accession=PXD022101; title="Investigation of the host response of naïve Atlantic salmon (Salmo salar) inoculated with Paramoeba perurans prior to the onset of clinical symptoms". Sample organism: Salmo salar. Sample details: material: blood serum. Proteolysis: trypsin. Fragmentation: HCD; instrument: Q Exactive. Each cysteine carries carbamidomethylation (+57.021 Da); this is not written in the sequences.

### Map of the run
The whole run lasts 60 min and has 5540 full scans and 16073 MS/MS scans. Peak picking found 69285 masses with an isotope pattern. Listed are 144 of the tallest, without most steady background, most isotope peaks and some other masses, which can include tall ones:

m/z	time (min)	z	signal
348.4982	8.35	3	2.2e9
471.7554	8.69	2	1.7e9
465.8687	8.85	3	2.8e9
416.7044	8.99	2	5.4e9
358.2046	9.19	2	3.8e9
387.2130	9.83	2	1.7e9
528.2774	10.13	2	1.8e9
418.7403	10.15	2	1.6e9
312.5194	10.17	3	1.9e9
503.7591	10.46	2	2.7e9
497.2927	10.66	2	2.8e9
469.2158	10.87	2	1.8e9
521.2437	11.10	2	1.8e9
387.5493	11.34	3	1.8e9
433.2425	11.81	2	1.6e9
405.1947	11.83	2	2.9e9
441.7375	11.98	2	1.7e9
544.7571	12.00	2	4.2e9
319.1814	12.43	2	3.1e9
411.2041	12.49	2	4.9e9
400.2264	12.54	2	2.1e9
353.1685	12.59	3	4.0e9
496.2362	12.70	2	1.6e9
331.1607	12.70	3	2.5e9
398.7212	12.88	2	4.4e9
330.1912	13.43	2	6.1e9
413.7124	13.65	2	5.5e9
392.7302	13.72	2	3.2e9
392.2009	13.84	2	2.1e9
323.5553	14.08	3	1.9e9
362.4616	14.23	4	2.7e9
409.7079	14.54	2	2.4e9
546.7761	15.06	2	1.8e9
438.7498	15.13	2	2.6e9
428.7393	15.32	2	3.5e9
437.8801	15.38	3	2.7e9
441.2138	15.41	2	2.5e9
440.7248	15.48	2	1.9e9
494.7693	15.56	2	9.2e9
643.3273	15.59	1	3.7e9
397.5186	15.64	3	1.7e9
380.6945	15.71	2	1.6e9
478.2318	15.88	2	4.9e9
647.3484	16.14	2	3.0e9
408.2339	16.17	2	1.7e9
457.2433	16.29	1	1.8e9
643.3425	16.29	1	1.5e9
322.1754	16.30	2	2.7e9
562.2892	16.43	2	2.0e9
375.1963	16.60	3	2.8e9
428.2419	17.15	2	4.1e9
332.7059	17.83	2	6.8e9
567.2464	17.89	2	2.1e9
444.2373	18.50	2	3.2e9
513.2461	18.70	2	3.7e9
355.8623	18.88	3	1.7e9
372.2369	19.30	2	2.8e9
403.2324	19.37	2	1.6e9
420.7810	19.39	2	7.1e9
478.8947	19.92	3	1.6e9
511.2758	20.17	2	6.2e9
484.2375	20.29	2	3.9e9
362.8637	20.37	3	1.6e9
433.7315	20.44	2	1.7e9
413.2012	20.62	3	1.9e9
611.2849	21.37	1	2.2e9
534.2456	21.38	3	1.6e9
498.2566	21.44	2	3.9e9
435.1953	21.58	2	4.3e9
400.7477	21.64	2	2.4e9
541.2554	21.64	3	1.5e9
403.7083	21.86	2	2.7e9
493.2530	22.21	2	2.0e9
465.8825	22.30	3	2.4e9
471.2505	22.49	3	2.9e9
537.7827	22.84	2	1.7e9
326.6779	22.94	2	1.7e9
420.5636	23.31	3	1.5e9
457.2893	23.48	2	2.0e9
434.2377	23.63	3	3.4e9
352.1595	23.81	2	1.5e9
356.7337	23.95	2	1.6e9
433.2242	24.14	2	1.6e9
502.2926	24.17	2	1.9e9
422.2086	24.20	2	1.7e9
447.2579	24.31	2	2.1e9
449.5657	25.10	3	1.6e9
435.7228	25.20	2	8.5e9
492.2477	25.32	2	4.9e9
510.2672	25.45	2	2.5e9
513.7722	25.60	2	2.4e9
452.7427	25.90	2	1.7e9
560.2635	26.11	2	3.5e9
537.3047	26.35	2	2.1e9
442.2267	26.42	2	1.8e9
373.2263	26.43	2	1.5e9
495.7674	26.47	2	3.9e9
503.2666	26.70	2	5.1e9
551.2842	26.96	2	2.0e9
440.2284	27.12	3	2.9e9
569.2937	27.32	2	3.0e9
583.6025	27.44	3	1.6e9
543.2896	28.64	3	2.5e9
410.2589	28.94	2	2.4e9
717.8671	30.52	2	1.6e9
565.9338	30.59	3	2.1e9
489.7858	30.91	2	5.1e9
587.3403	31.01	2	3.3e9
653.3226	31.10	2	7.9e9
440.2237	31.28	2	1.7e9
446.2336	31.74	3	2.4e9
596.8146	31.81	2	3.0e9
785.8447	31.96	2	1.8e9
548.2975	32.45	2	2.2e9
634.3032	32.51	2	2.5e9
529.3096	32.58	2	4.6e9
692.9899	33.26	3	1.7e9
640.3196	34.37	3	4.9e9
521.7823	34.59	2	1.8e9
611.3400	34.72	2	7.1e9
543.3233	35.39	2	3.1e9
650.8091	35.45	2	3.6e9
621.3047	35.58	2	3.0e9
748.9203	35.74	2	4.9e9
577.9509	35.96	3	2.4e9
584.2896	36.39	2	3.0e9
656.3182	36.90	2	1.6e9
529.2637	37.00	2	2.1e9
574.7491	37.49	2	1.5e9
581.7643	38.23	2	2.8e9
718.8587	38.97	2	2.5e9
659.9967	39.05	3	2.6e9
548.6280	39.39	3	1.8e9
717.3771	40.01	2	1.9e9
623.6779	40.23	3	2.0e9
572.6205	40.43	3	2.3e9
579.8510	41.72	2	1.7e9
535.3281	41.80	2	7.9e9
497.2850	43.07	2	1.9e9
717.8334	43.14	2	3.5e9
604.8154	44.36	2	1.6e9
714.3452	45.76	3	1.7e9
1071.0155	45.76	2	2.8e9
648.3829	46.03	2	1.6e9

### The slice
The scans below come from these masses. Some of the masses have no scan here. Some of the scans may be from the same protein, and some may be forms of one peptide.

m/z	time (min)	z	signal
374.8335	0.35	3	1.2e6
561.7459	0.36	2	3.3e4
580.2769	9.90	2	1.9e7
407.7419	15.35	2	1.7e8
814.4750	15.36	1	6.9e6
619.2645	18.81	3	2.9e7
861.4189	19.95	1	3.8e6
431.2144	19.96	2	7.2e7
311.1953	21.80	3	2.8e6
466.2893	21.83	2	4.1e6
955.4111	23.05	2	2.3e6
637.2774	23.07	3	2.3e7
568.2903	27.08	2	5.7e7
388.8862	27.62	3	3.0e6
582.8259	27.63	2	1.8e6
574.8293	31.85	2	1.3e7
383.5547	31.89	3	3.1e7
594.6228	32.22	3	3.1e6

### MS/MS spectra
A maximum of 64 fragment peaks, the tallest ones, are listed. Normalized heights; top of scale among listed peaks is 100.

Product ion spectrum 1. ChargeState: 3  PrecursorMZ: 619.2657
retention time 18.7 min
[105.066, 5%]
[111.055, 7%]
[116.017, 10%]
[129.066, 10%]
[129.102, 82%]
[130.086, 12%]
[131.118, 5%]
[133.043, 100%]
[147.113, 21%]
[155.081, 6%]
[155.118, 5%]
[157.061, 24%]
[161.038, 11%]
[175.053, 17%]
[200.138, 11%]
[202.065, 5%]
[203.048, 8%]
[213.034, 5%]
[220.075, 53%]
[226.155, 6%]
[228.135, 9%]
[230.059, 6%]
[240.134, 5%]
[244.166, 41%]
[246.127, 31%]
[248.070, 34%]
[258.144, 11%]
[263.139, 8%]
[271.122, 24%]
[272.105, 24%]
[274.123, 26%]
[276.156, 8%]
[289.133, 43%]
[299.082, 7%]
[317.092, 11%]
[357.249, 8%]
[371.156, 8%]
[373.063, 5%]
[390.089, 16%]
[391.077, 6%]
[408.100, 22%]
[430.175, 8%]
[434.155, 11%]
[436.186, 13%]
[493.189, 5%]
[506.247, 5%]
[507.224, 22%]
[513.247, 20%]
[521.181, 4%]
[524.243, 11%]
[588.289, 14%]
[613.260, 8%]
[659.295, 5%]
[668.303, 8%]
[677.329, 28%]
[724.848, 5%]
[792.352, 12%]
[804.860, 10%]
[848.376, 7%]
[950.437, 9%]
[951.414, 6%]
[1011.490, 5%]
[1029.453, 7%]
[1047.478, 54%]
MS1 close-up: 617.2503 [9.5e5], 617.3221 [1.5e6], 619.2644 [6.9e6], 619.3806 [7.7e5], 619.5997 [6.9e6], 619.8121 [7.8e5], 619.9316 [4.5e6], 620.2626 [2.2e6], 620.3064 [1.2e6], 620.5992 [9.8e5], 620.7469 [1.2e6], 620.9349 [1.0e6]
Hits:
1. CSCICKPGTDGLACEK [99%]
From: Complement component C7 (CO7, B5X0R1)
Matched peaks:
133.043  a(1)
129.102  y(1)-H2O
1047.478  y(10)
220.075  a(2)
289.133  int CK
248.070  b(2)
246.127  int CI-CO
677.329  y(6)
274.123  int CI
408.100  b(3)
507.224  y(4)
147.113  y(1)
390.089  b(3)-H2O
588.289  y(11)++
436.186  y(3)
130.086  y(1)-NH3
792.352  y(7)
258.144  y(2)-H2O
524.243  y(10)++
434.155  int CIC
804.860  y(14)++
950.437  y(9)
276.156  y(2)
613.260  precursor-H2O+++
371.156  int PGTD
668.303  y(12)++
848.376  y(15)++
230.059  b(2)-H2O
155.081  int PG
226.155  int KP
724.848  y(13)++
659.295  y(12)-H2O++
493.189  a(4)
521.181  b(4)

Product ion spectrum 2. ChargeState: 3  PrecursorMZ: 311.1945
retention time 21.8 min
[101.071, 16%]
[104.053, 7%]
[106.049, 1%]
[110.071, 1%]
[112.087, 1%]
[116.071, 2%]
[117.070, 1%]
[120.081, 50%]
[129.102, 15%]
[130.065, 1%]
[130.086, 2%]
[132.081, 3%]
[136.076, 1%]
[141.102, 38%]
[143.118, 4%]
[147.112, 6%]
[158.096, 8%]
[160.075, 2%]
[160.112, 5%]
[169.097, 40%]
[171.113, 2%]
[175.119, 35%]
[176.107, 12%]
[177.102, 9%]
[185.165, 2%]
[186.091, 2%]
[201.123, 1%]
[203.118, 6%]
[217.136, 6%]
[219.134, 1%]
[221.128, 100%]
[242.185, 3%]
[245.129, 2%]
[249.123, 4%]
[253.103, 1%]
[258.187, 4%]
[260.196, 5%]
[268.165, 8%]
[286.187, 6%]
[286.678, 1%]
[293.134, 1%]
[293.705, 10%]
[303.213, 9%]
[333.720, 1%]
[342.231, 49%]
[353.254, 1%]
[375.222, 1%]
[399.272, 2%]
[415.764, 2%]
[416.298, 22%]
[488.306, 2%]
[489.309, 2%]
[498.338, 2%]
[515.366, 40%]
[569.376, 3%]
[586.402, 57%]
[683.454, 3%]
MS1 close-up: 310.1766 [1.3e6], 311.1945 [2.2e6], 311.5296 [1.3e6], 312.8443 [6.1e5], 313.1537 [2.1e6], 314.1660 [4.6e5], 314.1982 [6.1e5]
Hits:
1. TFPAVIKR [99%]
From: Complement component C7 (CO7, B5X0R1)
Matched peaks:
221.128  a(2)
586.402  y(5)
120.081  immonium F
342.231  y(6)++
515.366  y(4)
169.097  int PA
141.102  int PA-CO
175.119  y(1)
416.298  y(3)
293.705  y(5)++
303.213  y(2)
268.165  int PAV
286.187  y(2)-NH3
249.123  b(2)
258.187  y(4)++
143.118  int AV-CO
569.376  y(5)-NH3
242.185  int IK
683.454  y(6)
399.272  y(3)-NH3
245.129  int FP
171.113  int AV
498.338  y(4)-NH3
415.764  y(7)++
333.720  y(6)-NH3++
112.087  immonium R-NH3

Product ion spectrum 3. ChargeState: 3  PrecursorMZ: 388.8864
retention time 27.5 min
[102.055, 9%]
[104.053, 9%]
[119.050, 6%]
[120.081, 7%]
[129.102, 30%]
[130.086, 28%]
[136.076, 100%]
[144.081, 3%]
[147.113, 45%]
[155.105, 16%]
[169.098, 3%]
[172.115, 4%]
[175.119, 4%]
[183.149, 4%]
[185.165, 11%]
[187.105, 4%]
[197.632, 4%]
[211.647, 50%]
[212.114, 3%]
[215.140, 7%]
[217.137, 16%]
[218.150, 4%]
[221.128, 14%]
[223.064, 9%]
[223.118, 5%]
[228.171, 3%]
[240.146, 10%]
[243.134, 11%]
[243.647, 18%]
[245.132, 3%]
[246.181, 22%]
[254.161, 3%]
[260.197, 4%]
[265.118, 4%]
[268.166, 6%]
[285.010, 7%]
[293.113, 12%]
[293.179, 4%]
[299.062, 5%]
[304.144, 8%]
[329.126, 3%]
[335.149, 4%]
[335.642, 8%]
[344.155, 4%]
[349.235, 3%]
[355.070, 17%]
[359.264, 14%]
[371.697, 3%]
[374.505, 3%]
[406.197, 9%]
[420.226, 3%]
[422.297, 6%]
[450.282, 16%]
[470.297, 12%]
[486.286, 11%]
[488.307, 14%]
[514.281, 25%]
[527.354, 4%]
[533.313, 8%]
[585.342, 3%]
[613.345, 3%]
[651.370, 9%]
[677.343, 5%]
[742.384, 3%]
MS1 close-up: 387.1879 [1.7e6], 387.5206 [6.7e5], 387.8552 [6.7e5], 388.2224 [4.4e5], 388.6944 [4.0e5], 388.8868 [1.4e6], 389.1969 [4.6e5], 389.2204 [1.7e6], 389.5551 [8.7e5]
Hits:
1. M[Oxidation]RPLYELVK [99%]
From: Complement component C7 (CO7, B5X0R1)
Matched peaks:
136.076  immonium Y
147.113  y(1)
129.102  y(1)-H2O
130.086  y(1)-NH3
514.281  b(4)
246.181  y(2)
450.282  b(4)-CH4SO
359.264  y(3)
488.307  y(4)
293.113  int YE
470.297  y(4)-H2O
486.286  a(4)
243.134  int EL
240.146  b(2)-CH4SO
651.370  y(5)
104.053  immonium M
102.055  immonium E
406.197  int LYE
304.144  b(2)
215.140  int EL-CO
677.343  b(5)
265.118  int YE-CO
613.345  b(5)-CH4SO
228.171  y(2)-H2O
254.161  int RP
742.384  b(6)-CH4SO

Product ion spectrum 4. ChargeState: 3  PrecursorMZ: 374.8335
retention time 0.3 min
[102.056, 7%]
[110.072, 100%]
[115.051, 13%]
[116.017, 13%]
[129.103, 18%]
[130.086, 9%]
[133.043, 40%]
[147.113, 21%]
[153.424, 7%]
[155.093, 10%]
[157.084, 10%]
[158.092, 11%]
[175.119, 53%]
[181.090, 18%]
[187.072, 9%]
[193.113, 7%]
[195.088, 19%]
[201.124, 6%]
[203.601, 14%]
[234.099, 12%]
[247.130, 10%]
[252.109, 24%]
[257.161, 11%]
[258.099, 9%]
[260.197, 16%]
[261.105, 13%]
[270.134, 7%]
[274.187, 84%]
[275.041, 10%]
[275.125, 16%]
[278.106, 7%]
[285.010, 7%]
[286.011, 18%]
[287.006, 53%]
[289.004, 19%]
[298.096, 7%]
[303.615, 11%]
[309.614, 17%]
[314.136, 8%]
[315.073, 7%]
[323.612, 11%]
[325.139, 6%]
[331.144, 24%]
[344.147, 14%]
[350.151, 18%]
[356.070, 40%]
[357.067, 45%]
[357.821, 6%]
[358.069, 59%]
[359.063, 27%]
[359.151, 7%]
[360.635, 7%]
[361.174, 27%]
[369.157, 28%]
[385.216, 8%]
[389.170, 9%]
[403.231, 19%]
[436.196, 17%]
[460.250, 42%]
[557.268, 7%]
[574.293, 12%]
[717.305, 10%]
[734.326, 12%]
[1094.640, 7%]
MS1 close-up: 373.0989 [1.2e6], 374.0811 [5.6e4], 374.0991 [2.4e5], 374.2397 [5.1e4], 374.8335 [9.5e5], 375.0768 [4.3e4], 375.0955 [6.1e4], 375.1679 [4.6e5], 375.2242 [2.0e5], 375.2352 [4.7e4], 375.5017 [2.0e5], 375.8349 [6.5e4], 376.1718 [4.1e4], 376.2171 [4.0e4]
Hits:
1. GGHHCNGEVR [99%]
From: Complement component C7 (CO7, B5X0R1)
Matched peaks:
110.072  immonium H
274.187  y(2)
175.119  y(1)
460.250  y(4)
133.043  immonium C(cam)
369.157  precursor-NH3+++
361.174  a(4)
252.109  b(3)
195.088  b(4)++
403.231  y(3)
436.196  y(7)++
275.125  int HH
115.051  b(2)
734.326  y(6)
574.293  y(5)
234.099  b(3)-H2O
323.612  b(6)-NH3++
257.161  y(2)-NH3
158.092  y(1)-NH3
717.305  y(6)-NH3
247.130  int HH-CO
389.170  b(4)
187.072  int GE
385.216  y(3)-H2O
102.056  immonium E
360.635  b(7)++
359.151  y(6)-NH3++
557.268  y(5)-NH3
193.113  y(3)-H2O++
298.096  int HC

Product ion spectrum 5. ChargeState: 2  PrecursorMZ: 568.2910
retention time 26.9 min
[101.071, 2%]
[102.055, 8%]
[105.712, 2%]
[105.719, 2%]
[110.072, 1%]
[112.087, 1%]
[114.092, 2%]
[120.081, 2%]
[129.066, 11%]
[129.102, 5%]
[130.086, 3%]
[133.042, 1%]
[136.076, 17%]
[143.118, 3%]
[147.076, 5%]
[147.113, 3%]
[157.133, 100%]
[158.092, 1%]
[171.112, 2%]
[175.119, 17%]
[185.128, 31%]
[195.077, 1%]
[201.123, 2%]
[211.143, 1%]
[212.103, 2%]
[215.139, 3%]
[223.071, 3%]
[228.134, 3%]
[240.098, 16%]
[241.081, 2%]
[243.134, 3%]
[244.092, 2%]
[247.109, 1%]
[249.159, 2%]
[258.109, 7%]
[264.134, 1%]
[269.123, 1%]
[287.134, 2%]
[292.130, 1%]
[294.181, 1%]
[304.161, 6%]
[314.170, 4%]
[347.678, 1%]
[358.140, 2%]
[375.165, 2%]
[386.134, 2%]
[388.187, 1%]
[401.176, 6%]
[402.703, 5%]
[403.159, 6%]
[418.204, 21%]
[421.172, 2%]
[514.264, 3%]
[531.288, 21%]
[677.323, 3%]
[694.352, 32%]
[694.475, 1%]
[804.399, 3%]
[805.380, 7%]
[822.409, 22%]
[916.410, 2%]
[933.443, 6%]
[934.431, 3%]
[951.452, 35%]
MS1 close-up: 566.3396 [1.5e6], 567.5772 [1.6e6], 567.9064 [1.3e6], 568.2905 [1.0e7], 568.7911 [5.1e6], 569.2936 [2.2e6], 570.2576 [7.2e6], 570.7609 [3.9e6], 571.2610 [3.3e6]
Hits:
1. AIEQYLNER [99%]
From: Complement component C7 (CO7, B5X0R1)
Matched peaks:
157.133  a(2)
951.452  y(7)
694.352  y(5)
185.128  b(2)
822.409  y(6)
531.288  y(4)
418.204  y(3)
175.119  y(1)
136.076  immonium Y
240.098  int EQ-H2O
102.055  immonium E
805.380  y(6)-NH3
258.109  int EQ
403.159  int EQY-H2O
304.161  y(2)
933.443  y(7)-H2O
401.176  y(3)-NH3
402.703  y(6)-H2O++
314.170  b(3)
677.323  y(5)-NH3
243.134  int IE
804.399  y(6)-H2O
514.264  y(4)-NH3
215.139  int IE-CO
934.431  y(7)-NH3
228.134  int LN
244.092  int NE
287.134  y(2)-NH3
101.071  immonium Q
421.172  int EQY
264.134  int QY-CO
158.092  y(1)-NH3
292.130  int QY
347.678  y(5)++
112.087  immonium R-NH3

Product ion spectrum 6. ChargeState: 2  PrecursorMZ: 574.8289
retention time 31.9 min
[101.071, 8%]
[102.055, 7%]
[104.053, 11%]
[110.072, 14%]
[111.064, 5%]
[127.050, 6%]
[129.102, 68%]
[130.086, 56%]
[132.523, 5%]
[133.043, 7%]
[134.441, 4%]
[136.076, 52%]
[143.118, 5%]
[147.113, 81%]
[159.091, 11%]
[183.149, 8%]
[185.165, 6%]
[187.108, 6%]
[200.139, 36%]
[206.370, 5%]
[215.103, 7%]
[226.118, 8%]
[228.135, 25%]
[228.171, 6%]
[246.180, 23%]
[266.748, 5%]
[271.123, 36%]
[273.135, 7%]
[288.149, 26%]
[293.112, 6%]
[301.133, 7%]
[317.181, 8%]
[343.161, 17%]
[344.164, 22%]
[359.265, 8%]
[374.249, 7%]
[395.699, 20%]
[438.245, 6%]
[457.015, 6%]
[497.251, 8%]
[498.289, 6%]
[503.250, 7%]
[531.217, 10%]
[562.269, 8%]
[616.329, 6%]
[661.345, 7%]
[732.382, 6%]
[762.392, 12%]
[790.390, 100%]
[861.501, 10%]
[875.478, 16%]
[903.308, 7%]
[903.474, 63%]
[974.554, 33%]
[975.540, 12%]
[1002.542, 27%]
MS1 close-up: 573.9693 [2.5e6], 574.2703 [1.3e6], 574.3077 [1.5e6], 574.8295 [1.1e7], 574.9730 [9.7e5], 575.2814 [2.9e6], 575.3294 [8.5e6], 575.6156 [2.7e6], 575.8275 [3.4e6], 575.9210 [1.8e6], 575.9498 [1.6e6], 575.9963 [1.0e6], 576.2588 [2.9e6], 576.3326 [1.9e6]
Compared with scan 3, the neutral mass is about 15.99 Da lighter. The peaks in common include scan 3's y(1), y(2) and y(3). Shifted by that mass: that scan's b(2) to 288.149, b(4) to 498.289, b(5) to 661.345.
Hits:
1. MRPLYELVK [99%]
From: Complement component C7 (CO7, B5X0R1)
Matched peaks:
790.390  b(6)
147.113  y(1)
129.102  y(1)-H2O
903.474  b(7)
130.086  y(1)-NH3
136.076  immonium Y
271.123  b(2)-NH3
974.554  a(8)
1002.542  b(8)
288.149  b(2)
246.180  y(2)
395.699  b(6)++
875.478  a(7)
762.392  a(6)
104.053  immonium M
861.501  y(7)
317.181  y(5)-H2O++
359.265  y(3)
661.345  b(5)
102.055  immonium E
503.250  int PLYE
293.112  int YE
228.171  y(2)-H2O
616.329  int PLYEL
498.289  b(4)

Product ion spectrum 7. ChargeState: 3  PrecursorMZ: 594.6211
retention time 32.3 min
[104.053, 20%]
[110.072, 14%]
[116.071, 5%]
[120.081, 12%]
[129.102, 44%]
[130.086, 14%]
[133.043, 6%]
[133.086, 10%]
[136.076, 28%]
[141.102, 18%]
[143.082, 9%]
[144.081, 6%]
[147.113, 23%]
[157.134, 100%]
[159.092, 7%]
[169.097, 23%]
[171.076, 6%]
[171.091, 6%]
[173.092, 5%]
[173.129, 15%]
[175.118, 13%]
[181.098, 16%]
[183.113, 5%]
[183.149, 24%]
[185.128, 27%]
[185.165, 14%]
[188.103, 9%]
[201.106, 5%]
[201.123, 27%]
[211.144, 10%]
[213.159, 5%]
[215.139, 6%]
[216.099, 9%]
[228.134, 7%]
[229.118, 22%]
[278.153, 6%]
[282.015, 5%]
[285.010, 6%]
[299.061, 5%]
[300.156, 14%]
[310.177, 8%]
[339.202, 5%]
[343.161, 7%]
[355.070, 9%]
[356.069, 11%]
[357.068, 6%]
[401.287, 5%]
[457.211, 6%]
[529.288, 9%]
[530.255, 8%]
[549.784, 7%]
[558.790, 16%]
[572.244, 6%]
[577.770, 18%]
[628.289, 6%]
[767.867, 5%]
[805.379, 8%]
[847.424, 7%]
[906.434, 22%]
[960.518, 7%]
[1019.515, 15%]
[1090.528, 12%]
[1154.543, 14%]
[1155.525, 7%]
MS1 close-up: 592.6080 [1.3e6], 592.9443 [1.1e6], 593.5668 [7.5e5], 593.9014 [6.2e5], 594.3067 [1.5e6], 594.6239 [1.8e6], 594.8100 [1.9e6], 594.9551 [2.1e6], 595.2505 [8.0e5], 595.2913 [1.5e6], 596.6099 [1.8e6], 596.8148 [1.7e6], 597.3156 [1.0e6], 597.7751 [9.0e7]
Hits:
1. ALDLNTPGKNWDM[Oxidation]YK [99%]
From: Complement component C7 (CO7, B5X0R1)
Matched peaks:
157.134  a(2)
129.102  y(1)-H2O
136.076  immonium Y
185.128  b(2)
147.113  y(1)
104.053  immonium M
577.770  y(9)++
130.086  y(1)-NH3
300.156  b(3)
1154.543  y(9)
1090.528  y(9)-CH4SO
310.177  y(2)
343.161  int DLN
159.092  immonium W
457.211  y(3)
628.289  y(10)++
572.244  y(4)

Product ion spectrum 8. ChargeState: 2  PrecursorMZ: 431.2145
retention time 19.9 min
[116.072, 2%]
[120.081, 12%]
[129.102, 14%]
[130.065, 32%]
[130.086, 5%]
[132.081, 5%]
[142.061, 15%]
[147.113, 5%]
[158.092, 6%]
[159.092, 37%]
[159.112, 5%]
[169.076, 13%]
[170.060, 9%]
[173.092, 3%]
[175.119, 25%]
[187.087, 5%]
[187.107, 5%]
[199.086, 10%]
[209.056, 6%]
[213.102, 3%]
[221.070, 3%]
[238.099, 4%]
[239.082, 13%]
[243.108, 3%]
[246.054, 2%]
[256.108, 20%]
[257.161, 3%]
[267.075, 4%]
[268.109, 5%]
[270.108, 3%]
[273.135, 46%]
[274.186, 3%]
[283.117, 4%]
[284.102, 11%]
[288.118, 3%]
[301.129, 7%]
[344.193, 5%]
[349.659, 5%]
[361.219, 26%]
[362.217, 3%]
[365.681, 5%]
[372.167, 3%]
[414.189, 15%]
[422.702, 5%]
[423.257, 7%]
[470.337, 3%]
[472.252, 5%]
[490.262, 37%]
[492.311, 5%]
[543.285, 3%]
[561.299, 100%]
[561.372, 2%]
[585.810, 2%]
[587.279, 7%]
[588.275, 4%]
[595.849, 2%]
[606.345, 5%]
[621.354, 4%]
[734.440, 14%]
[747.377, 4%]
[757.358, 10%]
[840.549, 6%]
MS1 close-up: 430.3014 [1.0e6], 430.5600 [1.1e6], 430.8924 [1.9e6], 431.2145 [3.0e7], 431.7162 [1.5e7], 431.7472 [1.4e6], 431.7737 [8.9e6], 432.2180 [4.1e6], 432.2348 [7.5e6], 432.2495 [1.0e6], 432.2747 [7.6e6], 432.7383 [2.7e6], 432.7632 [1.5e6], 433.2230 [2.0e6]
Hits:
1. NWAESVR [99%]
From: Complement component C7 (CO7, B5X0R1)
Matched peaks:
561.299  y(5)
273.135  a(2)
490.262  y(4)
159.092  immonium W
361.219  y(3)
175.119  y(1)
284.102  b(2)-NH3
301.129  b(2)
158.092  y(1)-NH3
365.681  y(6)-NH3++
472.252  y(4)-H2O
422.702  precursor-NH3++
159.112  int SV-CO
344.193  y(3)-NH3
187.107  int SV
283.117  b(2)-H2O
747.377  y(6)
288.118  int AES
274.186  y(2)
543.285  y(5)-H2O
257.161  y(2)-NH3
270.108  int AES-H2O
372.167  b(3)

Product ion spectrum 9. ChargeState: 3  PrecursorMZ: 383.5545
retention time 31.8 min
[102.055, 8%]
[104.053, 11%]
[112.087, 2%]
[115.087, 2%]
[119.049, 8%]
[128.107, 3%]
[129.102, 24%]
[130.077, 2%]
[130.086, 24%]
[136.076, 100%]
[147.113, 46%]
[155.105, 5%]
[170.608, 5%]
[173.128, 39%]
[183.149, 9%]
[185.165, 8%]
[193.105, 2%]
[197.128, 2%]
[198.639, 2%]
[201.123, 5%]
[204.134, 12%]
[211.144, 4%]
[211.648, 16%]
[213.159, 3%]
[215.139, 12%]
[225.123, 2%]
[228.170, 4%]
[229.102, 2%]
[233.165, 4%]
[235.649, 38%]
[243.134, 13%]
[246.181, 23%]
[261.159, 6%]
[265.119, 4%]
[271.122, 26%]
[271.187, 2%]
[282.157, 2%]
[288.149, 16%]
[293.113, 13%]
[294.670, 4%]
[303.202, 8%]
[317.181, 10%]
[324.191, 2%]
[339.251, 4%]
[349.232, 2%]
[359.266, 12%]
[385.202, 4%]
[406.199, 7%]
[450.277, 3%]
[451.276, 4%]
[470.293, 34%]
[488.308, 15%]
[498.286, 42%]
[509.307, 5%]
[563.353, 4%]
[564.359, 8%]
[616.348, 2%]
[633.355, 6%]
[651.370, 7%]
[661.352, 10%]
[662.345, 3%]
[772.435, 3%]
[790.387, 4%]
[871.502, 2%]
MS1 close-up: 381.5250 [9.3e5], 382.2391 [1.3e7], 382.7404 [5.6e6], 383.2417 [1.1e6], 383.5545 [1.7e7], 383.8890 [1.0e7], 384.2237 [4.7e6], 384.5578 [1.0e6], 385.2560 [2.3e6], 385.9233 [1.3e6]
The same neutral mass as scan 6, at another charge and at about the same time. Shared peaks include scan 6's b(2), b(4), b(5), b(6), y(1), y(2) and y(3).
Hits:
1. MRPLYELVK [99%]
From: Complement component C7 (CO7, B5X0R1)
Matched peaks:
136.076  immonium Y
147.113  y(1)
498.286  b(4)
235.649  y(4)-H2O++
470.293  y(4)-H2O
271.122  b(2)-NH3
130.086  y(1)-NH3
129.102  y(1)-H2O
246.181  y(2)
288.149  b(2)
488.308  y(4)
243.134  int EL
293.113  int YE
359.266  y(3)
215.139  int EL-CO
104.053  immonium M
317.181  y(5)-H2O++
661.352  b(5)
183.149  int PL-CO
102.055  immonium E
185.165  int LV-CO
651.370  y(5)
406.199  int LYE
633.355  y(5)-H2O
509.307  y(8)++
211.144  int PL
228.170  y(2)-H2O
265.119  int YE-CO
790.387  b(6)
385.202  b(3)
213.159  int LV
112.087  immonium R-NH3
193.105  b(3)++
225.123  int EL-H2O

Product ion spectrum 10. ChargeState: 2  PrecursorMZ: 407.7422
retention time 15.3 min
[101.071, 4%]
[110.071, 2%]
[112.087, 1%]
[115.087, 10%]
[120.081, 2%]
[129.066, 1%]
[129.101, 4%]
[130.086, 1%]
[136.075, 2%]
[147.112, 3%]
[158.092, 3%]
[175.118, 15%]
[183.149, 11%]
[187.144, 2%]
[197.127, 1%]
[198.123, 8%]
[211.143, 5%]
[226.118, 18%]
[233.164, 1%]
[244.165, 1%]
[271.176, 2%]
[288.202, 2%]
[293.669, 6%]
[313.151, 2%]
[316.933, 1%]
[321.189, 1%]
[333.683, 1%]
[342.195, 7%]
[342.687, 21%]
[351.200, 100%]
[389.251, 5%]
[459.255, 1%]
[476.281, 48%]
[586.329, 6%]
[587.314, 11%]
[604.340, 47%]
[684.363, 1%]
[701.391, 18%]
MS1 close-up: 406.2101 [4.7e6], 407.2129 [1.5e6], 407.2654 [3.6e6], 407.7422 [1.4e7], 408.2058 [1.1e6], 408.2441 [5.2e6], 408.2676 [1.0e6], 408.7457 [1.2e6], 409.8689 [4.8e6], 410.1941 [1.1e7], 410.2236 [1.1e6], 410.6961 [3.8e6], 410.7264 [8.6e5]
Hits:
1. LPQSTLR [99%]
From: Complement component C7 (CO7, B5X0R1)
Matched peaks:
351.200  y(6)++
476.281  y(4)
604.340  y(5)
342.687  y(6)-NH3++
701.391  y(6)
226.118  int PQ
175.118  y(1)
587.314  y(5)-NH3
183.149  a(2)
198.123  int PQ-CO
342.195  y(6)-H2O++
293.669  y(5)-H2O++
586.329  y(5)-H2O
211.143  b(2)
389.251  y(3)
101.071  immonium Q
158.092  y(1)-NH3
313.151  int PQS
271.176  y(2)-NH3
288.202  y(2)
321.189  b(3)-H2O
684.363  y(6)-NH3
459.255  y(4)-NH3
112.087  immonium R-NH3

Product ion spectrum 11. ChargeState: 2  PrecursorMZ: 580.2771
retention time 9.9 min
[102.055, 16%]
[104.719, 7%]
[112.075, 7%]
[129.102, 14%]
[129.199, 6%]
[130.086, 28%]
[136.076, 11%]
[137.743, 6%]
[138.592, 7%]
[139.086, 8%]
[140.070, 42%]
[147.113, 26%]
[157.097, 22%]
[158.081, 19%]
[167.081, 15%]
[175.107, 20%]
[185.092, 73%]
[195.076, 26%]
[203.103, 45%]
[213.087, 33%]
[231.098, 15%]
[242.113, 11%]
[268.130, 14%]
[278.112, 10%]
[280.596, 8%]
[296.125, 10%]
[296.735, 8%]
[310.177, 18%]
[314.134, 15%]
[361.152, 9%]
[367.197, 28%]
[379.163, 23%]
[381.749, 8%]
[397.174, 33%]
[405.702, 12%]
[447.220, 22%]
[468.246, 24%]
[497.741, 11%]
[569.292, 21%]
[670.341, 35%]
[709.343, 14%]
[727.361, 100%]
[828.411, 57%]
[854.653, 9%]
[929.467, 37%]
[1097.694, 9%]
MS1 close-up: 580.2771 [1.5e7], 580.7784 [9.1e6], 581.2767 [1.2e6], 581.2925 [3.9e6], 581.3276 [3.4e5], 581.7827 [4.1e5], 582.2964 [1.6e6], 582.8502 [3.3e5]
Hits:
1. ETTTGTTTGYK [99%]
From: Complement component C7 (CO7, B5X0R1)
Matched peaks:
727.361  y(7)
828.411  y(8)
203.103  a(2)
929.467  y(9)
670.341  y(6)
213.087  b(2)-H2O
130.086  y(1)-NH3
367.197  y(3)
147.113  y(1)
468.246  y(4)
569.292  y(5)
310.177  y(2)
102.055  a(1)
231.098  b(2)
314.134  b(3)-H2O
129.102  y(1)-H2O
405.702  y(8)-H2O++
136.076  immonium Y

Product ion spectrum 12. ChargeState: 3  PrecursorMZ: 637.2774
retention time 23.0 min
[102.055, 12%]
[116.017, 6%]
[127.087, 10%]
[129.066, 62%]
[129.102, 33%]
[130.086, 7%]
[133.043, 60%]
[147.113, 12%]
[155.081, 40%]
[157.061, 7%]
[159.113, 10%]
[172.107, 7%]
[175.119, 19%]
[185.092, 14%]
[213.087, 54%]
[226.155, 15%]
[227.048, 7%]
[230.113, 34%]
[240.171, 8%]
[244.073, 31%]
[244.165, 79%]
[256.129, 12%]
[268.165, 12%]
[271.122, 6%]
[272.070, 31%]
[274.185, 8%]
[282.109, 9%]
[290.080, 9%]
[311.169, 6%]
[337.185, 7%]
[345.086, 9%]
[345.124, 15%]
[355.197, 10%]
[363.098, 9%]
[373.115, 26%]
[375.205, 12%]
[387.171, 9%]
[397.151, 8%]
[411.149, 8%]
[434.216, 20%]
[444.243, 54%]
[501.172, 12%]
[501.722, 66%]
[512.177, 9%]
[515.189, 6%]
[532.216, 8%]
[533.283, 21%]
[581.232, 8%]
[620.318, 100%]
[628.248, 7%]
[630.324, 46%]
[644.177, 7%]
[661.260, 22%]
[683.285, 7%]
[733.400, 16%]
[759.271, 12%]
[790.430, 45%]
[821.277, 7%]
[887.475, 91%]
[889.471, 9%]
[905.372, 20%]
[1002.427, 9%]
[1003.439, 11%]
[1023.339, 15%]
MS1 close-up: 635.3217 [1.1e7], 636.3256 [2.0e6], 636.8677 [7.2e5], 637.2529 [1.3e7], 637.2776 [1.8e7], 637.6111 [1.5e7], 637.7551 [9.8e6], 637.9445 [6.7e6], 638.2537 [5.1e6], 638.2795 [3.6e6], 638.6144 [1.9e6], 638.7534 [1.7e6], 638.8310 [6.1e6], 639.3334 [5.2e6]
Hits:
1. CKDGAECSDPGLSVCVR [99%]
From: Complement component C7 (CO7, B5X0R1)
Matched peaks:
620.318  y(5)
887.475  y(8)
133.043  a(1)
444.243  y(8)++
790.430  y(7)
661.260  b(6)
533.283  y(4)
434.216  y(3)
175.119  y(1)
733.400  y(6)
1023.339  b(9)
102.055  immonium E
268.165  int PGL
355.197  int PGLS
512.177  b(9)++
345.086  int CSD-H2O
363.098  int CSD
532.216  b(5)
411.149  b(7)++
274.185  y(2)
515.189  b(5)-NH3
271.122  b(2)-H2O

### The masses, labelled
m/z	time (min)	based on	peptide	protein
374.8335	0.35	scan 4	GGHHCNGEVR	CO7
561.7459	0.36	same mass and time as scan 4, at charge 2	GGHHCNGEVR	CO7
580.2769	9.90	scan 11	ETTTGTTTGYK	CO7
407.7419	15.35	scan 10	LPQSTLR	CO7
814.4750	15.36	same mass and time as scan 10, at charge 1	LPQSTLR	CO7
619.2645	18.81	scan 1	CSCICKPGTDGLACEK	CO7
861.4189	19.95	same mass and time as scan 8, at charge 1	NWAESVR	CO7
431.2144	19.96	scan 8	NWAESVR	CO7
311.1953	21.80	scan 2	TFPAVIKR	CO7
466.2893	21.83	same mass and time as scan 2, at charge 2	TFPAVIKR	CO7
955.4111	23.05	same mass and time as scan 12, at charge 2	CKDGAECSDPGLSVCVR	CO7
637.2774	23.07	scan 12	CKDGAECSDPGLSVCVR	CO7
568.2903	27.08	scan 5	AIEQYLNER	CO7
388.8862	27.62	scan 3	M[Oxidation]RPLYELVK	CO7
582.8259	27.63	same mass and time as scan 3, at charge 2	M[Oxidation]RPLYELVK	CO7
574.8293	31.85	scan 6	MRPLYELVK	CO7
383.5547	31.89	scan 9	MRPLYELVK	CO7
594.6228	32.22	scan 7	ALDLNTPGKNWDM[Oxidation]YK	CO7

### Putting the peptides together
- Scans 1, 2, 3, 4, 5, 6, 7, 8, 9, 10, 11 and 12: 10 peptides of Complement component C7 (CO7, B5X0R1). These scans cover residues 182-188, 218-228, 387-416, 418-426, 441-449, 470-485, 528-537 and 792-808 of its 845 residues.